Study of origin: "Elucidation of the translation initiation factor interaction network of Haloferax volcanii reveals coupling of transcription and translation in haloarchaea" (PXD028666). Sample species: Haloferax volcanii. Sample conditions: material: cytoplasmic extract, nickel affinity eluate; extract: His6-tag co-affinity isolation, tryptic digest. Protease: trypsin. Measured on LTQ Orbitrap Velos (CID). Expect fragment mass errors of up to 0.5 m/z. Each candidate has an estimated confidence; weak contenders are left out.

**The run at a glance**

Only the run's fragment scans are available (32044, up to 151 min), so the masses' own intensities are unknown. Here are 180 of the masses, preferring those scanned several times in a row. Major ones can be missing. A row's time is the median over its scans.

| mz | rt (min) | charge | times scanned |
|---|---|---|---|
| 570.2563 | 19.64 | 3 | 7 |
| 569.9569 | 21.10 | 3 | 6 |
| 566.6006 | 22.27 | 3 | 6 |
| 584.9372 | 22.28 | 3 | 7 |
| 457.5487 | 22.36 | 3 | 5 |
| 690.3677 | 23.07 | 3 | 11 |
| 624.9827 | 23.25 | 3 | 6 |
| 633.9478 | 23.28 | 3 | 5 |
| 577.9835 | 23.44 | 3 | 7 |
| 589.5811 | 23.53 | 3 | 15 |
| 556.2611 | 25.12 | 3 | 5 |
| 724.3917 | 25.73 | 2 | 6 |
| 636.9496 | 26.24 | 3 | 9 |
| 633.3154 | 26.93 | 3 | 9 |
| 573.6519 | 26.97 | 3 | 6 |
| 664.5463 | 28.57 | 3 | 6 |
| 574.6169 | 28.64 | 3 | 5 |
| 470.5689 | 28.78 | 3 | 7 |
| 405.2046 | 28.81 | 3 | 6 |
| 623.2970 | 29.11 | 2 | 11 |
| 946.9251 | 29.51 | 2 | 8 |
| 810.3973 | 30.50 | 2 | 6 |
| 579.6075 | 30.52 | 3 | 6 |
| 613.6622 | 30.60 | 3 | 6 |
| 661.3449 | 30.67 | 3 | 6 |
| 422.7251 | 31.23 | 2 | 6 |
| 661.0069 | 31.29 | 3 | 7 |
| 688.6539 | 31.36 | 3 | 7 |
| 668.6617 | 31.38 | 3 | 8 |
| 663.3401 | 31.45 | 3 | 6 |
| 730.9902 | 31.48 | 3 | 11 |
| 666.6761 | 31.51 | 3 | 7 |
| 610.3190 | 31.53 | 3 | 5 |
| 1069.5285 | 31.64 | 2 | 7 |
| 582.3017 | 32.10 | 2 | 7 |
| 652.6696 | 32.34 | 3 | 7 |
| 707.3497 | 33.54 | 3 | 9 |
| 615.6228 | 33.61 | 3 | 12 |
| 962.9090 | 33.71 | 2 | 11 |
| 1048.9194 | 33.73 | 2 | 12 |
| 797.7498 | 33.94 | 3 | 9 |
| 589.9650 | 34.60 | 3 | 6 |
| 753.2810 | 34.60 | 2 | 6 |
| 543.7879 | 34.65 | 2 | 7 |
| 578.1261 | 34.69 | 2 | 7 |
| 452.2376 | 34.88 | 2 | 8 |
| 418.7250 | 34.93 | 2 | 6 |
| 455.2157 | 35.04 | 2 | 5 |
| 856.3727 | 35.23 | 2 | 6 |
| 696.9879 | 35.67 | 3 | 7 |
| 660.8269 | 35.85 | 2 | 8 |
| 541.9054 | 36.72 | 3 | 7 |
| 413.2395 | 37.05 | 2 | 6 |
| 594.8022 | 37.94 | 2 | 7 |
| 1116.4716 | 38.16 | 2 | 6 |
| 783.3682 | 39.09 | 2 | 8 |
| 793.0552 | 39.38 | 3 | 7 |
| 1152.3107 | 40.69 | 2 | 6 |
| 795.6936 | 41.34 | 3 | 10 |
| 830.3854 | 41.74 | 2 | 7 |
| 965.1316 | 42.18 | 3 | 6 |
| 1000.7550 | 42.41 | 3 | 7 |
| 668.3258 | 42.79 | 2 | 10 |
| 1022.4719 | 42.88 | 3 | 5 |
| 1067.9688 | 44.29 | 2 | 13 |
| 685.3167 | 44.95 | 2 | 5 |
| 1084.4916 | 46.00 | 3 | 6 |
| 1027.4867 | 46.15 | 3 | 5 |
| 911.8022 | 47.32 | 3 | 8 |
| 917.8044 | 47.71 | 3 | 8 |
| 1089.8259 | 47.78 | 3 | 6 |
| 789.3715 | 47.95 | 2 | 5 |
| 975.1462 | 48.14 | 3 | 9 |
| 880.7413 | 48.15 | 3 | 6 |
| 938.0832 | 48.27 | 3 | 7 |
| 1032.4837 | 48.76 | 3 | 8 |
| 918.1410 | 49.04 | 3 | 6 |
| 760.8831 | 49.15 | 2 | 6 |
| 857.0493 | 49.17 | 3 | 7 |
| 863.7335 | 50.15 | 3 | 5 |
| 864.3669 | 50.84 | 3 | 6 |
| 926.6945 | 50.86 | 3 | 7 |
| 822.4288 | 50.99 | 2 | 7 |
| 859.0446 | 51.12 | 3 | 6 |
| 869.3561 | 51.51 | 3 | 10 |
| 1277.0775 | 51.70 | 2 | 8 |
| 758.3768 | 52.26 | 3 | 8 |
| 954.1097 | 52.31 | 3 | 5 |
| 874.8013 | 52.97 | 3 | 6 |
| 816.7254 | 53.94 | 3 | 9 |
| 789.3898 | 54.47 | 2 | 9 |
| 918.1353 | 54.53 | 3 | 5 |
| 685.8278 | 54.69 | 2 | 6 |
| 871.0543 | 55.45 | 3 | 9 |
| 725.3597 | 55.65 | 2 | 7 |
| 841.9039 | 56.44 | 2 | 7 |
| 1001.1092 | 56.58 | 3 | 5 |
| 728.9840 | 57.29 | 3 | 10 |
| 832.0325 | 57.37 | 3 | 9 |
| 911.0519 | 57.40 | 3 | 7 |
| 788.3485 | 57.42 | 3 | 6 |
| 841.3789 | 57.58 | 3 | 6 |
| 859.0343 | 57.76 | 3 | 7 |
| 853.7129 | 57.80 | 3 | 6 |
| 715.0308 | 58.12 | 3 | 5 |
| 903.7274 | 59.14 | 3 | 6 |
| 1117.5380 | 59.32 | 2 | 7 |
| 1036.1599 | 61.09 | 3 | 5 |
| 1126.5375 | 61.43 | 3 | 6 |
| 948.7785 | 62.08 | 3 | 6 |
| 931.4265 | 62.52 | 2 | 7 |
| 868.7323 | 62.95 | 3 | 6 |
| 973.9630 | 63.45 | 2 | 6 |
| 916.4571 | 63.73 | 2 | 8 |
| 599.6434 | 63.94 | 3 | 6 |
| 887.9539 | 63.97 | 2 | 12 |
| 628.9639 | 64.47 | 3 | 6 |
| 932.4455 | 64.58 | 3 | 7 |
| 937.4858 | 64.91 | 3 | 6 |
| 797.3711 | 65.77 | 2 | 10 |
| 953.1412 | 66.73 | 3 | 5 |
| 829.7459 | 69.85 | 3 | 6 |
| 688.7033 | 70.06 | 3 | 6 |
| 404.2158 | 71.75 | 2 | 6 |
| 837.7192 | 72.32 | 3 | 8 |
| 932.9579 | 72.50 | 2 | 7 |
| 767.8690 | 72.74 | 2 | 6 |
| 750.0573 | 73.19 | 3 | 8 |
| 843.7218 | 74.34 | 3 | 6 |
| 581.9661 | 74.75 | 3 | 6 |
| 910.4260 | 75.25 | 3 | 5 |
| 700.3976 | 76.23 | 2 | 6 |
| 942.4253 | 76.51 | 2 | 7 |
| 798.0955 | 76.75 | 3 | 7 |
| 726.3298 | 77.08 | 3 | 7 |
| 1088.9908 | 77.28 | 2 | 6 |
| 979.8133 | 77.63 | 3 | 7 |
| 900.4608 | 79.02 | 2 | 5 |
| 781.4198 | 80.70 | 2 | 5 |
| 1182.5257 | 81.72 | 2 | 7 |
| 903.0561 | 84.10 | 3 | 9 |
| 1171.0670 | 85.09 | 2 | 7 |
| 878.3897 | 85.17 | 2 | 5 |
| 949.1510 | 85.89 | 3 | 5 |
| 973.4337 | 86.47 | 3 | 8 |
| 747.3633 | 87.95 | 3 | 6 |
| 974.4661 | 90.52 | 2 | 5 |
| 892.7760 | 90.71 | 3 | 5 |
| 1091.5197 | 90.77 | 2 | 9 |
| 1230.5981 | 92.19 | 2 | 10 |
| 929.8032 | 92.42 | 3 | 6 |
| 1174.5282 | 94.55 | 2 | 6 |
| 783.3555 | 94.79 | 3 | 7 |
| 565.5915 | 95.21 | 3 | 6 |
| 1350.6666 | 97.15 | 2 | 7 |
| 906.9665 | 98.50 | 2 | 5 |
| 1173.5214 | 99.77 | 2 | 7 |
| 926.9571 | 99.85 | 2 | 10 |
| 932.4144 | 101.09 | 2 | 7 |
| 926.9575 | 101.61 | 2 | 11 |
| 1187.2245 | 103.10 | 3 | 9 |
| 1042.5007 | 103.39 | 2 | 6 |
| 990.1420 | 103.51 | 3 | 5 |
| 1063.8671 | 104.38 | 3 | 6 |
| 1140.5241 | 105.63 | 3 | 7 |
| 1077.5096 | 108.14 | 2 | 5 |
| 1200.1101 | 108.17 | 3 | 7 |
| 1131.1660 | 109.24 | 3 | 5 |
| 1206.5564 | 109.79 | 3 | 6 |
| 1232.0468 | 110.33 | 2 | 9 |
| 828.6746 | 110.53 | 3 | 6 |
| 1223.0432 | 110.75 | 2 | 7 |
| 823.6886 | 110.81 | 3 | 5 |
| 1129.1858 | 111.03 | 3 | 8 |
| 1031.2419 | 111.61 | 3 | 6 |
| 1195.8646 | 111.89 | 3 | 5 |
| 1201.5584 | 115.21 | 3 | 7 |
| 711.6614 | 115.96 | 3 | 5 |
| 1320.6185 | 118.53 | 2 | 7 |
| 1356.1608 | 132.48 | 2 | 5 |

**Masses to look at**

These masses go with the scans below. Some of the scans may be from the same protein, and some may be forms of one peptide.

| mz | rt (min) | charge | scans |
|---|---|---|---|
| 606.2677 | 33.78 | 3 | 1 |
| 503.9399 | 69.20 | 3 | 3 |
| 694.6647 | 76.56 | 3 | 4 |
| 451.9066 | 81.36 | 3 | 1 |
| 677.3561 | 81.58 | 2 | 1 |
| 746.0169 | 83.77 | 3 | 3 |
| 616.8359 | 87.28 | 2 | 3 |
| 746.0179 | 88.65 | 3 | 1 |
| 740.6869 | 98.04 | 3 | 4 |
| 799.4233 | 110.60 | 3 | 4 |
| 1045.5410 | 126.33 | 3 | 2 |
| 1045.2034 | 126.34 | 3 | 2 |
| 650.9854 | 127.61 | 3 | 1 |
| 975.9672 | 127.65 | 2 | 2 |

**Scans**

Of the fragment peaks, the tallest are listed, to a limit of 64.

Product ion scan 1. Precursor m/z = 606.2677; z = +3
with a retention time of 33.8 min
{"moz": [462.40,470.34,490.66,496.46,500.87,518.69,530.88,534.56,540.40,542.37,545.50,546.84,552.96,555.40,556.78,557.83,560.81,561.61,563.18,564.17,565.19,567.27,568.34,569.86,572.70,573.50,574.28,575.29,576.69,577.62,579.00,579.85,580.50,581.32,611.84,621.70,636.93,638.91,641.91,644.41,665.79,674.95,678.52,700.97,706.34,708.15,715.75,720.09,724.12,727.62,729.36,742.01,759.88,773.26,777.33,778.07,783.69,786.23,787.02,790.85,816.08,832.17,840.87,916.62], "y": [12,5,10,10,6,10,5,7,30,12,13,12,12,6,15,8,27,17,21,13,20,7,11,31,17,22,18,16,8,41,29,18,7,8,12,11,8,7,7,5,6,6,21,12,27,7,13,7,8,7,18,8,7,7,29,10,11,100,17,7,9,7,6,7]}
Sequence: M[Oxidation]VNTFEASEHHDLDR (0.70)
Peak annotations: 540.40 [y9 2+], 678.52 [y11 2+], 786.23 [y13 2+]

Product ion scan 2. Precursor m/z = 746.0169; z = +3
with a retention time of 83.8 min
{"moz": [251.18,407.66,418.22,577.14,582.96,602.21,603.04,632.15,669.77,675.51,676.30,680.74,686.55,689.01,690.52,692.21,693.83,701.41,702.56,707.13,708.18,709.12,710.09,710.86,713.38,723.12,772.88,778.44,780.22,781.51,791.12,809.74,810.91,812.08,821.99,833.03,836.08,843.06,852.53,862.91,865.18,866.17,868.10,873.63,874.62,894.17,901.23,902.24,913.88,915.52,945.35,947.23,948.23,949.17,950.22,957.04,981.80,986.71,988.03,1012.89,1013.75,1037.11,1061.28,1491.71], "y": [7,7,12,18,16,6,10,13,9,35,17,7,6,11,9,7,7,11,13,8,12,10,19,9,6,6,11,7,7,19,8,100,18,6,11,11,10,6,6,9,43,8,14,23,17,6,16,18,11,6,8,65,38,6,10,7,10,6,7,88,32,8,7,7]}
Sequence: VLMFQGM[Oxidation]EGYDDIRPGYTK (0.95)
Peak annotations: 809.74 [y14 2+], 873.63 [y15 2+], 582.96 [y15 3+], 947.23 [y16 2+], 1012.89 [y17 2+], 675.51 [y17 3+], 913.88 [b16 2+], 602.21 [b5-NH3], 707.13 [y12 2+ or y18-H2O 3+]

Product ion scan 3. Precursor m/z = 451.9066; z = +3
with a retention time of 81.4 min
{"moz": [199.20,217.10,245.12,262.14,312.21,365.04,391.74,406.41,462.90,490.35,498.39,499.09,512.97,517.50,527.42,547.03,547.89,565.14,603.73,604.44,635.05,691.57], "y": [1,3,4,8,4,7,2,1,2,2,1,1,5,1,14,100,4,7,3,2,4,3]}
Sequence: FNPAIHALWER (0.99)
Peak annotations: 490.35 [y3], 547.03 [y9 2+], 365.04 [y9 3+], 262.14 [b2], 245.12 [b2-NH3]

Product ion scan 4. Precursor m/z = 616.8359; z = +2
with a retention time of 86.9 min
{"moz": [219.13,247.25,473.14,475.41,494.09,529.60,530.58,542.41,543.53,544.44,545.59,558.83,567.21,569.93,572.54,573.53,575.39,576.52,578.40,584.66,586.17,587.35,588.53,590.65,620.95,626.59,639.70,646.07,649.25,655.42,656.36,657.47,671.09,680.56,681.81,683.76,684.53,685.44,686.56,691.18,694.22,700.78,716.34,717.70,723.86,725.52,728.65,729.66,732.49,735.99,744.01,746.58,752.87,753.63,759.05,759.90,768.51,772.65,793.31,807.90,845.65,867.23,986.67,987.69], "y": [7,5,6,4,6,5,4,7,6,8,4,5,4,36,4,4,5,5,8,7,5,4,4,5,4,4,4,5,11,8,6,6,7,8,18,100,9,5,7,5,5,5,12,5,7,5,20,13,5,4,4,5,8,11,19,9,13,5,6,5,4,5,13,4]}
Sequence: no reliable match

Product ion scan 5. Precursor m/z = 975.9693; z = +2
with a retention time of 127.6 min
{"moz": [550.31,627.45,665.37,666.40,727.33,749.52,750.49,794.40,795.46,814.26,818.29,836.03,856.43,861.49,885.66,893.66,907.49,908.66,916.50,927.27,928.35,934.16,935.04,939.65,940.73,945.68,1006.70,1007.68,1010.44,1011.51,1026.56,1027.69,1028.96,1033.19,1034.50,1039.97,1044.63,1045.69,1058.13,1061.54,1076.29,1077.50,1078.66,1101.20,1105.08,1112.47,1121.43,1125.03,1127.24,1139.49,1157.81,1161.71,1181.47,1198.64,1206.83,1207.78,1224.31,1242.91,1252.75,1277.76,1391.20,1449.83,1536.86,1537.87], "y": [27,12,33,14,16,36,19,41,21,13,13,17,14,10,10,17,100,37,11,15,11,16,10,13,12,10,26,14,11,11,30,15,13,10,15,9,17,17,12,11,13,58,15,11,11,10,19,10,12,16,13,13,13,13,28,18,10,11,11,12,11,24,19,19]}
Sequence: ETIASGDAEAVLEDLRDF (0.99)
Peak annotations: 550.31 [y4], 665.37 [y5], 794.40 [y6], 907.49 [y7], 1006.70 [y8], 1077.50 [y9], 1206.83 [y10], 1277.76 [y11], 1449.83 [y13], 1536.86 [y14], 945.68 [b10], 1044.63 [b11], 1157.81 [b12], 727.33 [b8-H2O], 856.43 [b9-H2O], 1026.56 [b11-H2O], 666.40 [y5 isotope], 795.46 [y6 isotope], 908.66 [y7 isotope], 1007.68 [y8 isotope], 1027.69 [b11-H2O isotope], 1078.66 [y9 isotope], 1207.78 [y10 isotope], 1537.87 [y14 isotope]

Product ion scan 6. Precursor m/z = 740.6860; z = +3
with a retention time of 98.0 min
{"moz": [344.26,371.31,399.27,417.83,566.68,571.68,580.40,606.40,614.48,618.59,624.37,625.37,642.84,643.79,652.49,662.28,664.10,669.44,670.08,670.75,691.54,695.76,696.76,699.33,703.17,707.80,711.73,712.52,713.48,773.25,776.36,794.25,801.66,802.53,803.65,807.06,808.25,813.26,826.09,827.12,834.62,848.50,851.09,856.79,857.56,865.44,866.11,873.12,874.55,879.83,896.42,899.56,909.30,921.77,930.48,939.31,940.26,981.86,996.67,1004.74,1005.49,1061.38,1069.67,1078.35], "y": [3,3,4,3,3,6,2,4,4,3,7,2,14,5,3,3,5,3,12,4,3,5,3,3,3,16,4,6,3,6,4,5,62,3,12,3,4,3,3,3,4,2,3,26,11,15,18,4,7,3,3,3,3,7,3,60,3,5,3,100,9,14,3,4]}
Against scan 2, the neutral mass is about 15.99 Da lighter. Shifted by that mass, divided by the ion's charge: that scan's y14 2+ to 801.66, y15 2+ to 865.44, y16 2+ to 939.31, y17 2+ to 1004.74, y17 3+ to 670.08.
Sequence: VLMFQGMEGYDDIRPGYTK (0.99)
Peak annotations: 834.62 [y7], 614.48 [y10 2+], 642.84 [y11 2+], 801.66 [y14 2+], 865.44 [y15 2+], 939.31 [y16 2+], 1004.74 [y17 2+], 670.08 [y17 3+], 1061.38 [y18 2+], 344.26 [b3], 707.80 [y12 2+ or y18 3+], 856.79 [y15-H2O 2+ or y15-NH3 2+]

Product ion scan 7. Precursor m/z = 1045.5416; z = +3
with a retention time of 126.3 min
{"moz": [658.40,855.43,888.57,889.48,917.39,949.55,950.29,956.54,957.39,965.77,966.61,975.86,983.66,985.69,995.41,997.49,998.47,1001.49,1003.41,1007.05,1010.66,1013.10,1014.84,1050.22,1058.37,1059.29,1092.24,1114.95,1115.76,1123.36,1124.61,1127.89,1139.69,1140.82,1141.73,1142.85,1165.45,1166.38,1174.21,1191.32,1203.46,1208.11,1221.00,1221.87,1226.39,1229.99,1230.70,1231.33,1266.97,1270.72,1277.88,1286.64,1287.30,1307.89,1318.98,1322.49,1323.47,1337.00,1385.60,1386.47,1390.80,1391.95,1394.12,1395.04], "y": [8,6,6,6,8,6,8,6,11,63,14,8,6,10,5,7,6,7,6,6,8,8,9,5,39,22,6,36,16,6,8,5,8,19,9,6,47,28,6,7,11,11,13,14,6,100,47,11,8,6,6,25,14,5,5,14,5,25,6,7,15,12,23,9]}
Sequence: TFVNTIETIANPAN[Deamidated]ASVHLGSFYHLAFAK (0.50); or TFVNTIETIAN[Deamidated]PANASVHLGSFYHLAFAK (0.30); or TFVNTIETIANPANASVHLGSFYHLAFAK picked at isotope +1 (0.05)
A deamidated peptide is hard to tell from a heavier isotope of the unmodified one.
Peak annotations (first sequence): 1140.82 [y10], 1390.80 [y12], 917.39 [y17 2+], 965.77 [y18 2+], 1058.37 [y20 2+], 1114.95 [y21 2+], 1165.45 [y22 2+], 1229.99 [y23 2+], 1286.64 [y24 2+], 1337.00 [y25 2+], 1394.12 [y26 2+], 658.40 [b6-H2O], 889.48 [b8-NH3], 1001.49 [b9-H2O], 1141.73 [y10 isotope], 1391.95 [y12 isotope]

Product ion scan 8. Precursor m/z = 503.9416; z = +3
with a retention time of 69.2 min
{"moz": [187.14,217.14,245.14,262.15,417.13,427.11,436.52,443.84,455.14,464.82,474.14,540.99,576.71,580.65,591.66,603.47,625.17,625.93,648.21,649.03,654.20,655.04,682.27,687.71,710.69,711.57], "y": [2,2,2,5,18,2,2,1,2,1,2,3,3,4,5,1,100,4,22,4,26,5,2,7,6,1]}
Relative to scan 3, this peptide measures about 156.10 Da heavier. The peaks in common include that scan's b2. Shifted by that mass, divided by the ion's charge: that scan's y9 2+ to 625.17 (y10 2+ here), y9 3+ to 417.13 (y10 3+ here).
Sequence: FNPAIHALWERR (0.75)
Peak annotations: 540.99 [y8 2+], 625.17 [y10 2+], 417.13 [y10 3+], 262.15 [b2], 245.14 [b2-NH3]

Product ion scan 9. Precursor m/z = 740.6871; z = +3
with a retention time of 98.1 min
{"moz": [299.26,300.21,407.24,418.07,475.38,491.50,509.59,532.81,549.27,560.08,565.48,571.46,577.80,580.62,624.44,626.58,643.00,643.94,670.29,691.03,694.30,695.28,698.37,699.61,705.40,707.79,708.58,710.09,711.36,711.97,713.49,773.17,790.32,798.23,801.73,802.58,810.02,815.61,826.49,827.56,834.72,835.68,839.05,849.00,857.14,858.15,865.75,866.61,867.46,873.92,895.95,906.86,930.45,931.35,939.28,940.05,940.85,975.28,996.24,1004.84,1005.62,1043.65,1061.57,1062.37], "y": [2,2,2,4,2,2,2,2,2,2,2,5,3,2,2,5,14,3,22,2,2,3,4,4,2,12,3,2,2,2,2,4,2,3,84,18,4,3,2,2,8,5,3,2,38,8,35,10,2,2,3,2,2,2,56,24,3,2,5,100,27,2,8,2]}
Same precursor as scan 6 and at about the same time. Recurring here: that scan's y7, y11 2+, y14 2+, y15 2+, y16 2+, y17 2+ and y17 3+.
Sequence: VLMFQGMEGYDDIRPGYTK (0.99)
Peak annotations: 565.48 [y5], 834.72 [y7], 532.81 [y9 2+], 643.00 [y11 2+], 801.73 [y14 2+], 865.75 [y15 2+], 939.28 [y16 2+], 1004.84 [y17 2+], 670.29 [y17 3+], 707.79 [y12 2+ or y18 3+], 835.68 [y7 isotope]

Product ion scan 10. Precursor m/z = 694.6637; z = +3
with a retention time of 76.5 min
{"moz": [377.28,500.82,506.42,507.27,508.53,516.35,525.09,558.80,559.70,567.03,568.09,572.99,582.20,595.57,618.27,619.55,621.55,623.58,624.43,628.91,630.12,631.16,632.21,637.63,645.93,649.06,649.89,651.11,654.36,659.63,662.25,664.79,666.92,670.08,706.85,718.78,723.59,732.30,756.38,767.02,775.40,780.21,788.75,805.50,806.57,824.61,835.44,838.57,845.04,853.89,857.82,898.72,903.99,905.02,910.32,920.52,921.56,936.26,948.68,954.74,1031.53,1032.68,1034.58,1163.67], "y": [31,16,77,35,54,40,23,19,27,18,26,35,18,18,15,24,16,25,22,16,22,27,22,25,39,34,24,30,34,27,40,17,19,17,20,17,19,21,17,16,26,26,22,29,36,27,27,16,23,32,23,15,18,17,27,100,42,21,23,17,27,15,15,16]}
Sequence: IYAREDAETIDEGLEMAR (0.98)
Peak annotations: 377.28 [y3], 506.42 [y4], 619.55 [y5], 805.50 [y7], 920.52 [y8], 568.09 [y10 2+], 948.68 [b8], 582.20 [b10 2+], 853.89 [b15 2+], 954.74 [b17 2+], 516.35 [b9-H2O 2+], 723.59 [b13-H2O 2+], 507.27 [y4 isotope], 921.56 [y8 isotope]

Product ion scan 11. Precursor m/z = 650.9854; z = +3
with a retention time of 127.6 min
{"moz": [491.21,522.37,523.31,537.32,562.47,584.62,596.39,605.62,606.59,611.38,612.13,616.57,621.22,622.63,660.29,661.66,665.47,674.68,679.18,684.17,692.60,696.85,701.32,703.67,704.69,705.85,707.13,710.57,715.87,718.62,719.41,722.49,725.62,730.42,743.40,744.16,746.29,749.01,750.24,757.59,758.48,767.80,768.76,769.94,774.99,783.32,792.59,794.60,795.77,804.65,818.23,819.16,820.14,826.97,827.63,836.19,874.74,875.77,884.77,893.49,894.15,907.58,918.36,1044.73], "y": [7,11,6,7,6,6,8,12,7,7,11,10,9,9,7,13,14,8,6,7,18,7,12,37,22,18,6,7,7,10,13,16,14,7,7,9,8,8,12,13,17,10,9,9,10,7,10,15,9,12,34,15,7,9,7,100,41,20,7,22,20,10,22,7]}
The same neutral mass as scan 5, in a different charge state and at about the same time. Recurring here: scan 5's b11, y5, y6 and y7.
Sequence: ETIASGDAEAVLEDLRDF (0.90)
Peak annotations: 665.47 [y5], 794.60 [y6], 907.58 [y7], 725.62 [y13 2+], 804.65 [y15 2+], 874.74 [b9], 1044.73 [b11], 836.19 [b16 2+], 795.77 [y6 isotope], 875.77 [b9 isotope]

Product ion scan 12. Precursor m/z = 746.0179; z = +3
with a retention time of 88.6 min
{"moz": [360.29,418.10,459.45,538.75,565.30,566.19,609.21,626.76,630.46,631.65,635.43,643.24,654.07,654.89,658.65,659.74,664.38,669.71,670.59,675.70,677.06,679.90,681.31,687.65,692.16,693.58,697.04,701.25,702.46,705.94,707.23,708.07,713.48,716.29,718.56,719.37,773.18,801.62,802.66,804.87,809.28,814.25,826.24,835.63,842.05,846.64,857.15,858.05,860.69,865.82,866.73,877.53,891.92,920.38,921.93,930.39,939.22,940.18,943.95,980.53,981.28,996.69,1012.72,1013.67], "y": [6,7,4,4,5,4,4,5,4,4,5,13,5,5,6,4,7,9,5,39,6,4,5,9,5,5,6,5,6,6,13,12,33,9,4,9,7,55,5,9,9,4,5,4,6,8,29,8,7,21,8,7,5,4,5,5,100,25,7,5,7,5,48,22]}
Against scan 9, the neutral mass is about 15.99 Da heavier. Shared peaks include scan 9's y5, y11 2+, y14 2+, y15 2+ and y16 2+. Moved by the same mass, divided by the ion's charge: scan 9's y17 2+ to 1012.72, y17 3+ to 675.70.
Sequence: VLM[Oxidation]FQGMEGYDDIRPGYTK (0.99)
Peak annotations: 565.30 [y5], 643.24 [y11 2+], 801.62 [y14 2+], 865.82 [y15 2+], 939.22 [y16 2+], 1012.72 [y17 2+], 675.70 [y17 3+], 713.48 [y18 3+], 360.29 [b3], 707.23 [y12 2+ or y18-H2O 3+]

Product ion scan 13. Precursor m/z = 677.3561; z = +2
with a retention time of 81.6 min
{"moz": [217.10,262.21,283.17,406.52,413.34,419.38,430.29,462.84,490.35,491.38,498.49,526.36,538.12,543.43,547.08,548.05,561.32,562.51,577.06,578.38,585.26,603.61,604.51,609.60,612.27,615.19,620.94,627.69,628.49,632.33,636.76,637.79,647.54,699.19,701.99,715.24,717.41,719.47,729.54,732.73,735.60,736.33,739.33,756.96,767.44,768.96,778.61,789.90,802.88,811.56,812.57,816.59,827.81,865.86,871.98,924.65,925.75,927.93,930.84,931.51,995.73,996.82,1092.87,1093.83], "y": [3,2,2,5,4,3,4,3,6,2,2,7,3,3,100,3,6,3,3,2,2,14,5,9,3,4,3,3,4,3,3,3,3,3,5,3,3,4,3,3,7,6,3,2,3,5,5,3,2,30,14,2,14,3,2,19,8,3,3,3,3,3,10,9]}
Same neutral mass as scan 3, in a different charge state and at about the same time. Shared peaks include that scan's b2, y3 and y9 2+.
Sequence: FNPAIHALWER (0.99)
Peak annotations: 490.35 [y3], 603.61 [y4], 811.56 [y6], 924.65 [y7], 995.73 [y8], 1092.87 [y9], 547.08 [y9 2+], 262.21 [b2], 430.29 [b4], 543.43 [b5], 413.34 [b4-NH3], 526.36 [b5-NH3], 491.38 [y3 isotope], 604.51 [y4 isotope], 812.57 [y6 isotope], 925.75 [y7 isotope]

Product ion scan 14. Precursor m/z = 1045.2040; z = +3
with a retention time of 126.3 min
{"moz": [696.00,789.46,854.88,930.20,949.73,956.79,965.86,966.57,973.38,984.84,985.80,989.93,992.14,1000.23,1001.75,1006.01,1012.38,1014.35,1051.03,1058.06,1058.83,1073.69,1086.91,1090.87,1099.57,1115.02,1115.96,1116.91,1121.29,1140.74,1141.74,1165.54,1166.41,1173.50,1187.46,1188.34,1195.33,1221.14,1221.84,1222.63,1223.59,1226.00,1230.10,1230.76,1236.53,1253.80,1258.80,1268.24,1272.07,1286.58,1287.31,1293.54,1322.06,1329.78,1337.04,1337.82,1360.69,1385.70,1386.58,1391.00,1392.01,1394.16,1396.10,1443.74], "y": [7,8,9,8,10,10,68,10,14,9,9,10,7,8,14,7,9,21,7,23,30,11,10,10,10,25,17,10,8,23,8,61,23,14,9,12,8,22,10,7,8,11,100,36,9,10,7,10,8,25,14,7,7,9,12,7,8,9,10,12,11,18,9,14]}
Sequence: TFVNTIETIANPANASVHLGSFYHLAFAK (0.99)
Peak annotations: 1140.74 [y10], 1253.80 [y11], 696.00 [y12 2+], 965.86 [y18 2+], 1058.06 [y20 2+], 1165.54 [y22 2+], 1230.10 [y23 2+], 1337.04 [y25 2+], 1443.74 [y27 2+], 1293.54 [b24 2+], 1141.74 [y10 isotope]

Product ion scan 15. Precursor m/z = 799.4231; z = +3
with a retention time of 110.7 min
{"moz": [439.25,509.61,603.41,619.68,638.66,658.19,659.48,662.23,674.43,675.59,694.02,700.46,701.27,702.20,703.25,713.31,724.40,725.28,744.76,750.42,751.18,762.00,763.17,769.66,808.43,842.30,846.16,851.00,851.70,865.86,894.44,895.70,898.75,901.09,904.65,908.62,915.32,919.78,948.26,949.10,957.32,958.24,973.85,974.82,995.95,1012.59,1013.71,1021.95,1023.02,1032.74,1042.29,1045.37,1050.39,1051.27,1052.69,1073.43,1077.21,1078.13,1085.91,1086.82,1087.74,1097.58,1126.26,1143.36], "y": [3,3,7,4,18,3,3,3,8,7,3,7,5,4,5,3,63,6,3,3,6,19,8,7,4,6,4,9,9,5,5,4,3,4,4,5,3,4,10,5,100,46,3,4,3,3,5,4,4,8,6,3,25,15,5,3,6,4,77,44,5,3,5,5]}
Sequence: ILAGEPDHTTLGAFWLANRWK (0.99)
Peak annotations: 674.43 [y5], 851.00 [y14 2+], 908.62 [y15 2+], 957.32 [y16 2+], 1050.39 [y18 2+], 1085.91 [y19 2+], 724.40 [y19 3+], 762.00 [y20 3+], 948.26 [y16-H2O 2+], 638.66 [y16 3+ or b13 2+]

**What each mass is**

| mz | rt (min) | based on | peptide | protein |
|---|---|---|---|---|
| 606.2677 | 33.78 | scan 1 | M[Oxidation]VNTFEASEHHDLDR (uncertain) | Anthranilate phosphoribosyltransferase (A0A8T5CB29), if the peptide is right |
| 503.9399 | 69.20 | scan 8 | FNPAIHALWERR (uncertain) | Anthranilate phosphoribosyltransferase (A0A8T5CB29), if the peptide is right |
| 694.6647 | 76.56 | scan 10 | IYAREDAETIDEGLEMAR | Anthranilate phosphoribosyltransferase (A0A8T5CB29) |
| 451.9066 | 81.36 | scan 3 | FNPAIHALWER | Anthranilate phosphoribosyltransferase (A0A8T5CB29) |
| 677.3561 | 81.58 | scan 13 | FNPAIHALWER | Anthranilate phosphoribosyltransferase (A0A8T5CB29) |
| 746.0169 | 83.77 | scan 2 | VLMFQGM[Oxidation]EGYDDIRPGYTK | Anthranilate phosphoribosyltransferase (A0A8T5CB29) |
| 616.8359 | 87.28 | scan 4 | no label | - |
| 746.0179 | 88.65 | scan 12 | VLM[Oxidation]FQGMEGYDDIRPGYTK | Anthranilate phosphoribosyltransferase (A0A8T5CB29) |
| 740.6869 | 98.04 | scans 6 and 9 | VLMFQGMEGYDDIRPGYTK | Anthranilate phosphoribosyltransferase (A0A8T5CB29) |
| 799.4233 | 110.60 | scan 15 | ILAGEPDHTTLGAFWLANRWK | Anthranilate phosphoribosyltransferase (A0A8T5CB29) |
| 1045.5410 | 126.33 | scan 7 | TFVNTIETIANPAN[Deamidated]ASVHLGSFYHLAFAK (uncertain) | Anthranilate phosphoribosyltransferase (A0A8T5CB29) |
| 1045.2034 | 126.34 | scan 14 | TFVNTIETIANPANASVHLGSFYHLAFAK | Anthranilate phosphoribosyltransferase (A0A8T5CB29) |
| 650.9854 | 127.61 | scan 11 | ETIASGDAEAVLEDLRDF | Anthranilate phosphoribosyltransferase (A0A8T5CB29) |
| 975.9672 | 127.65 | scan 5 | ETIASGDAEAVLEDLRDF | Anthranilate phosphoribosyltransferase (A0A8T5CB29) |

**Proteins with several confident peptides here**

- Scans 2, 3, 5, 6, 7, 9, 10, 11, 12, 13, 14 and 15: 6 peptides of Anthranilate phosphoribosyltransferase (JK351_08275, A0A8T5CB29). These scans cover residues 43-63, 172-182, 190-218, 235-253 and 325-360 of its 360 residues. Scans 1 and 8 may belong here too.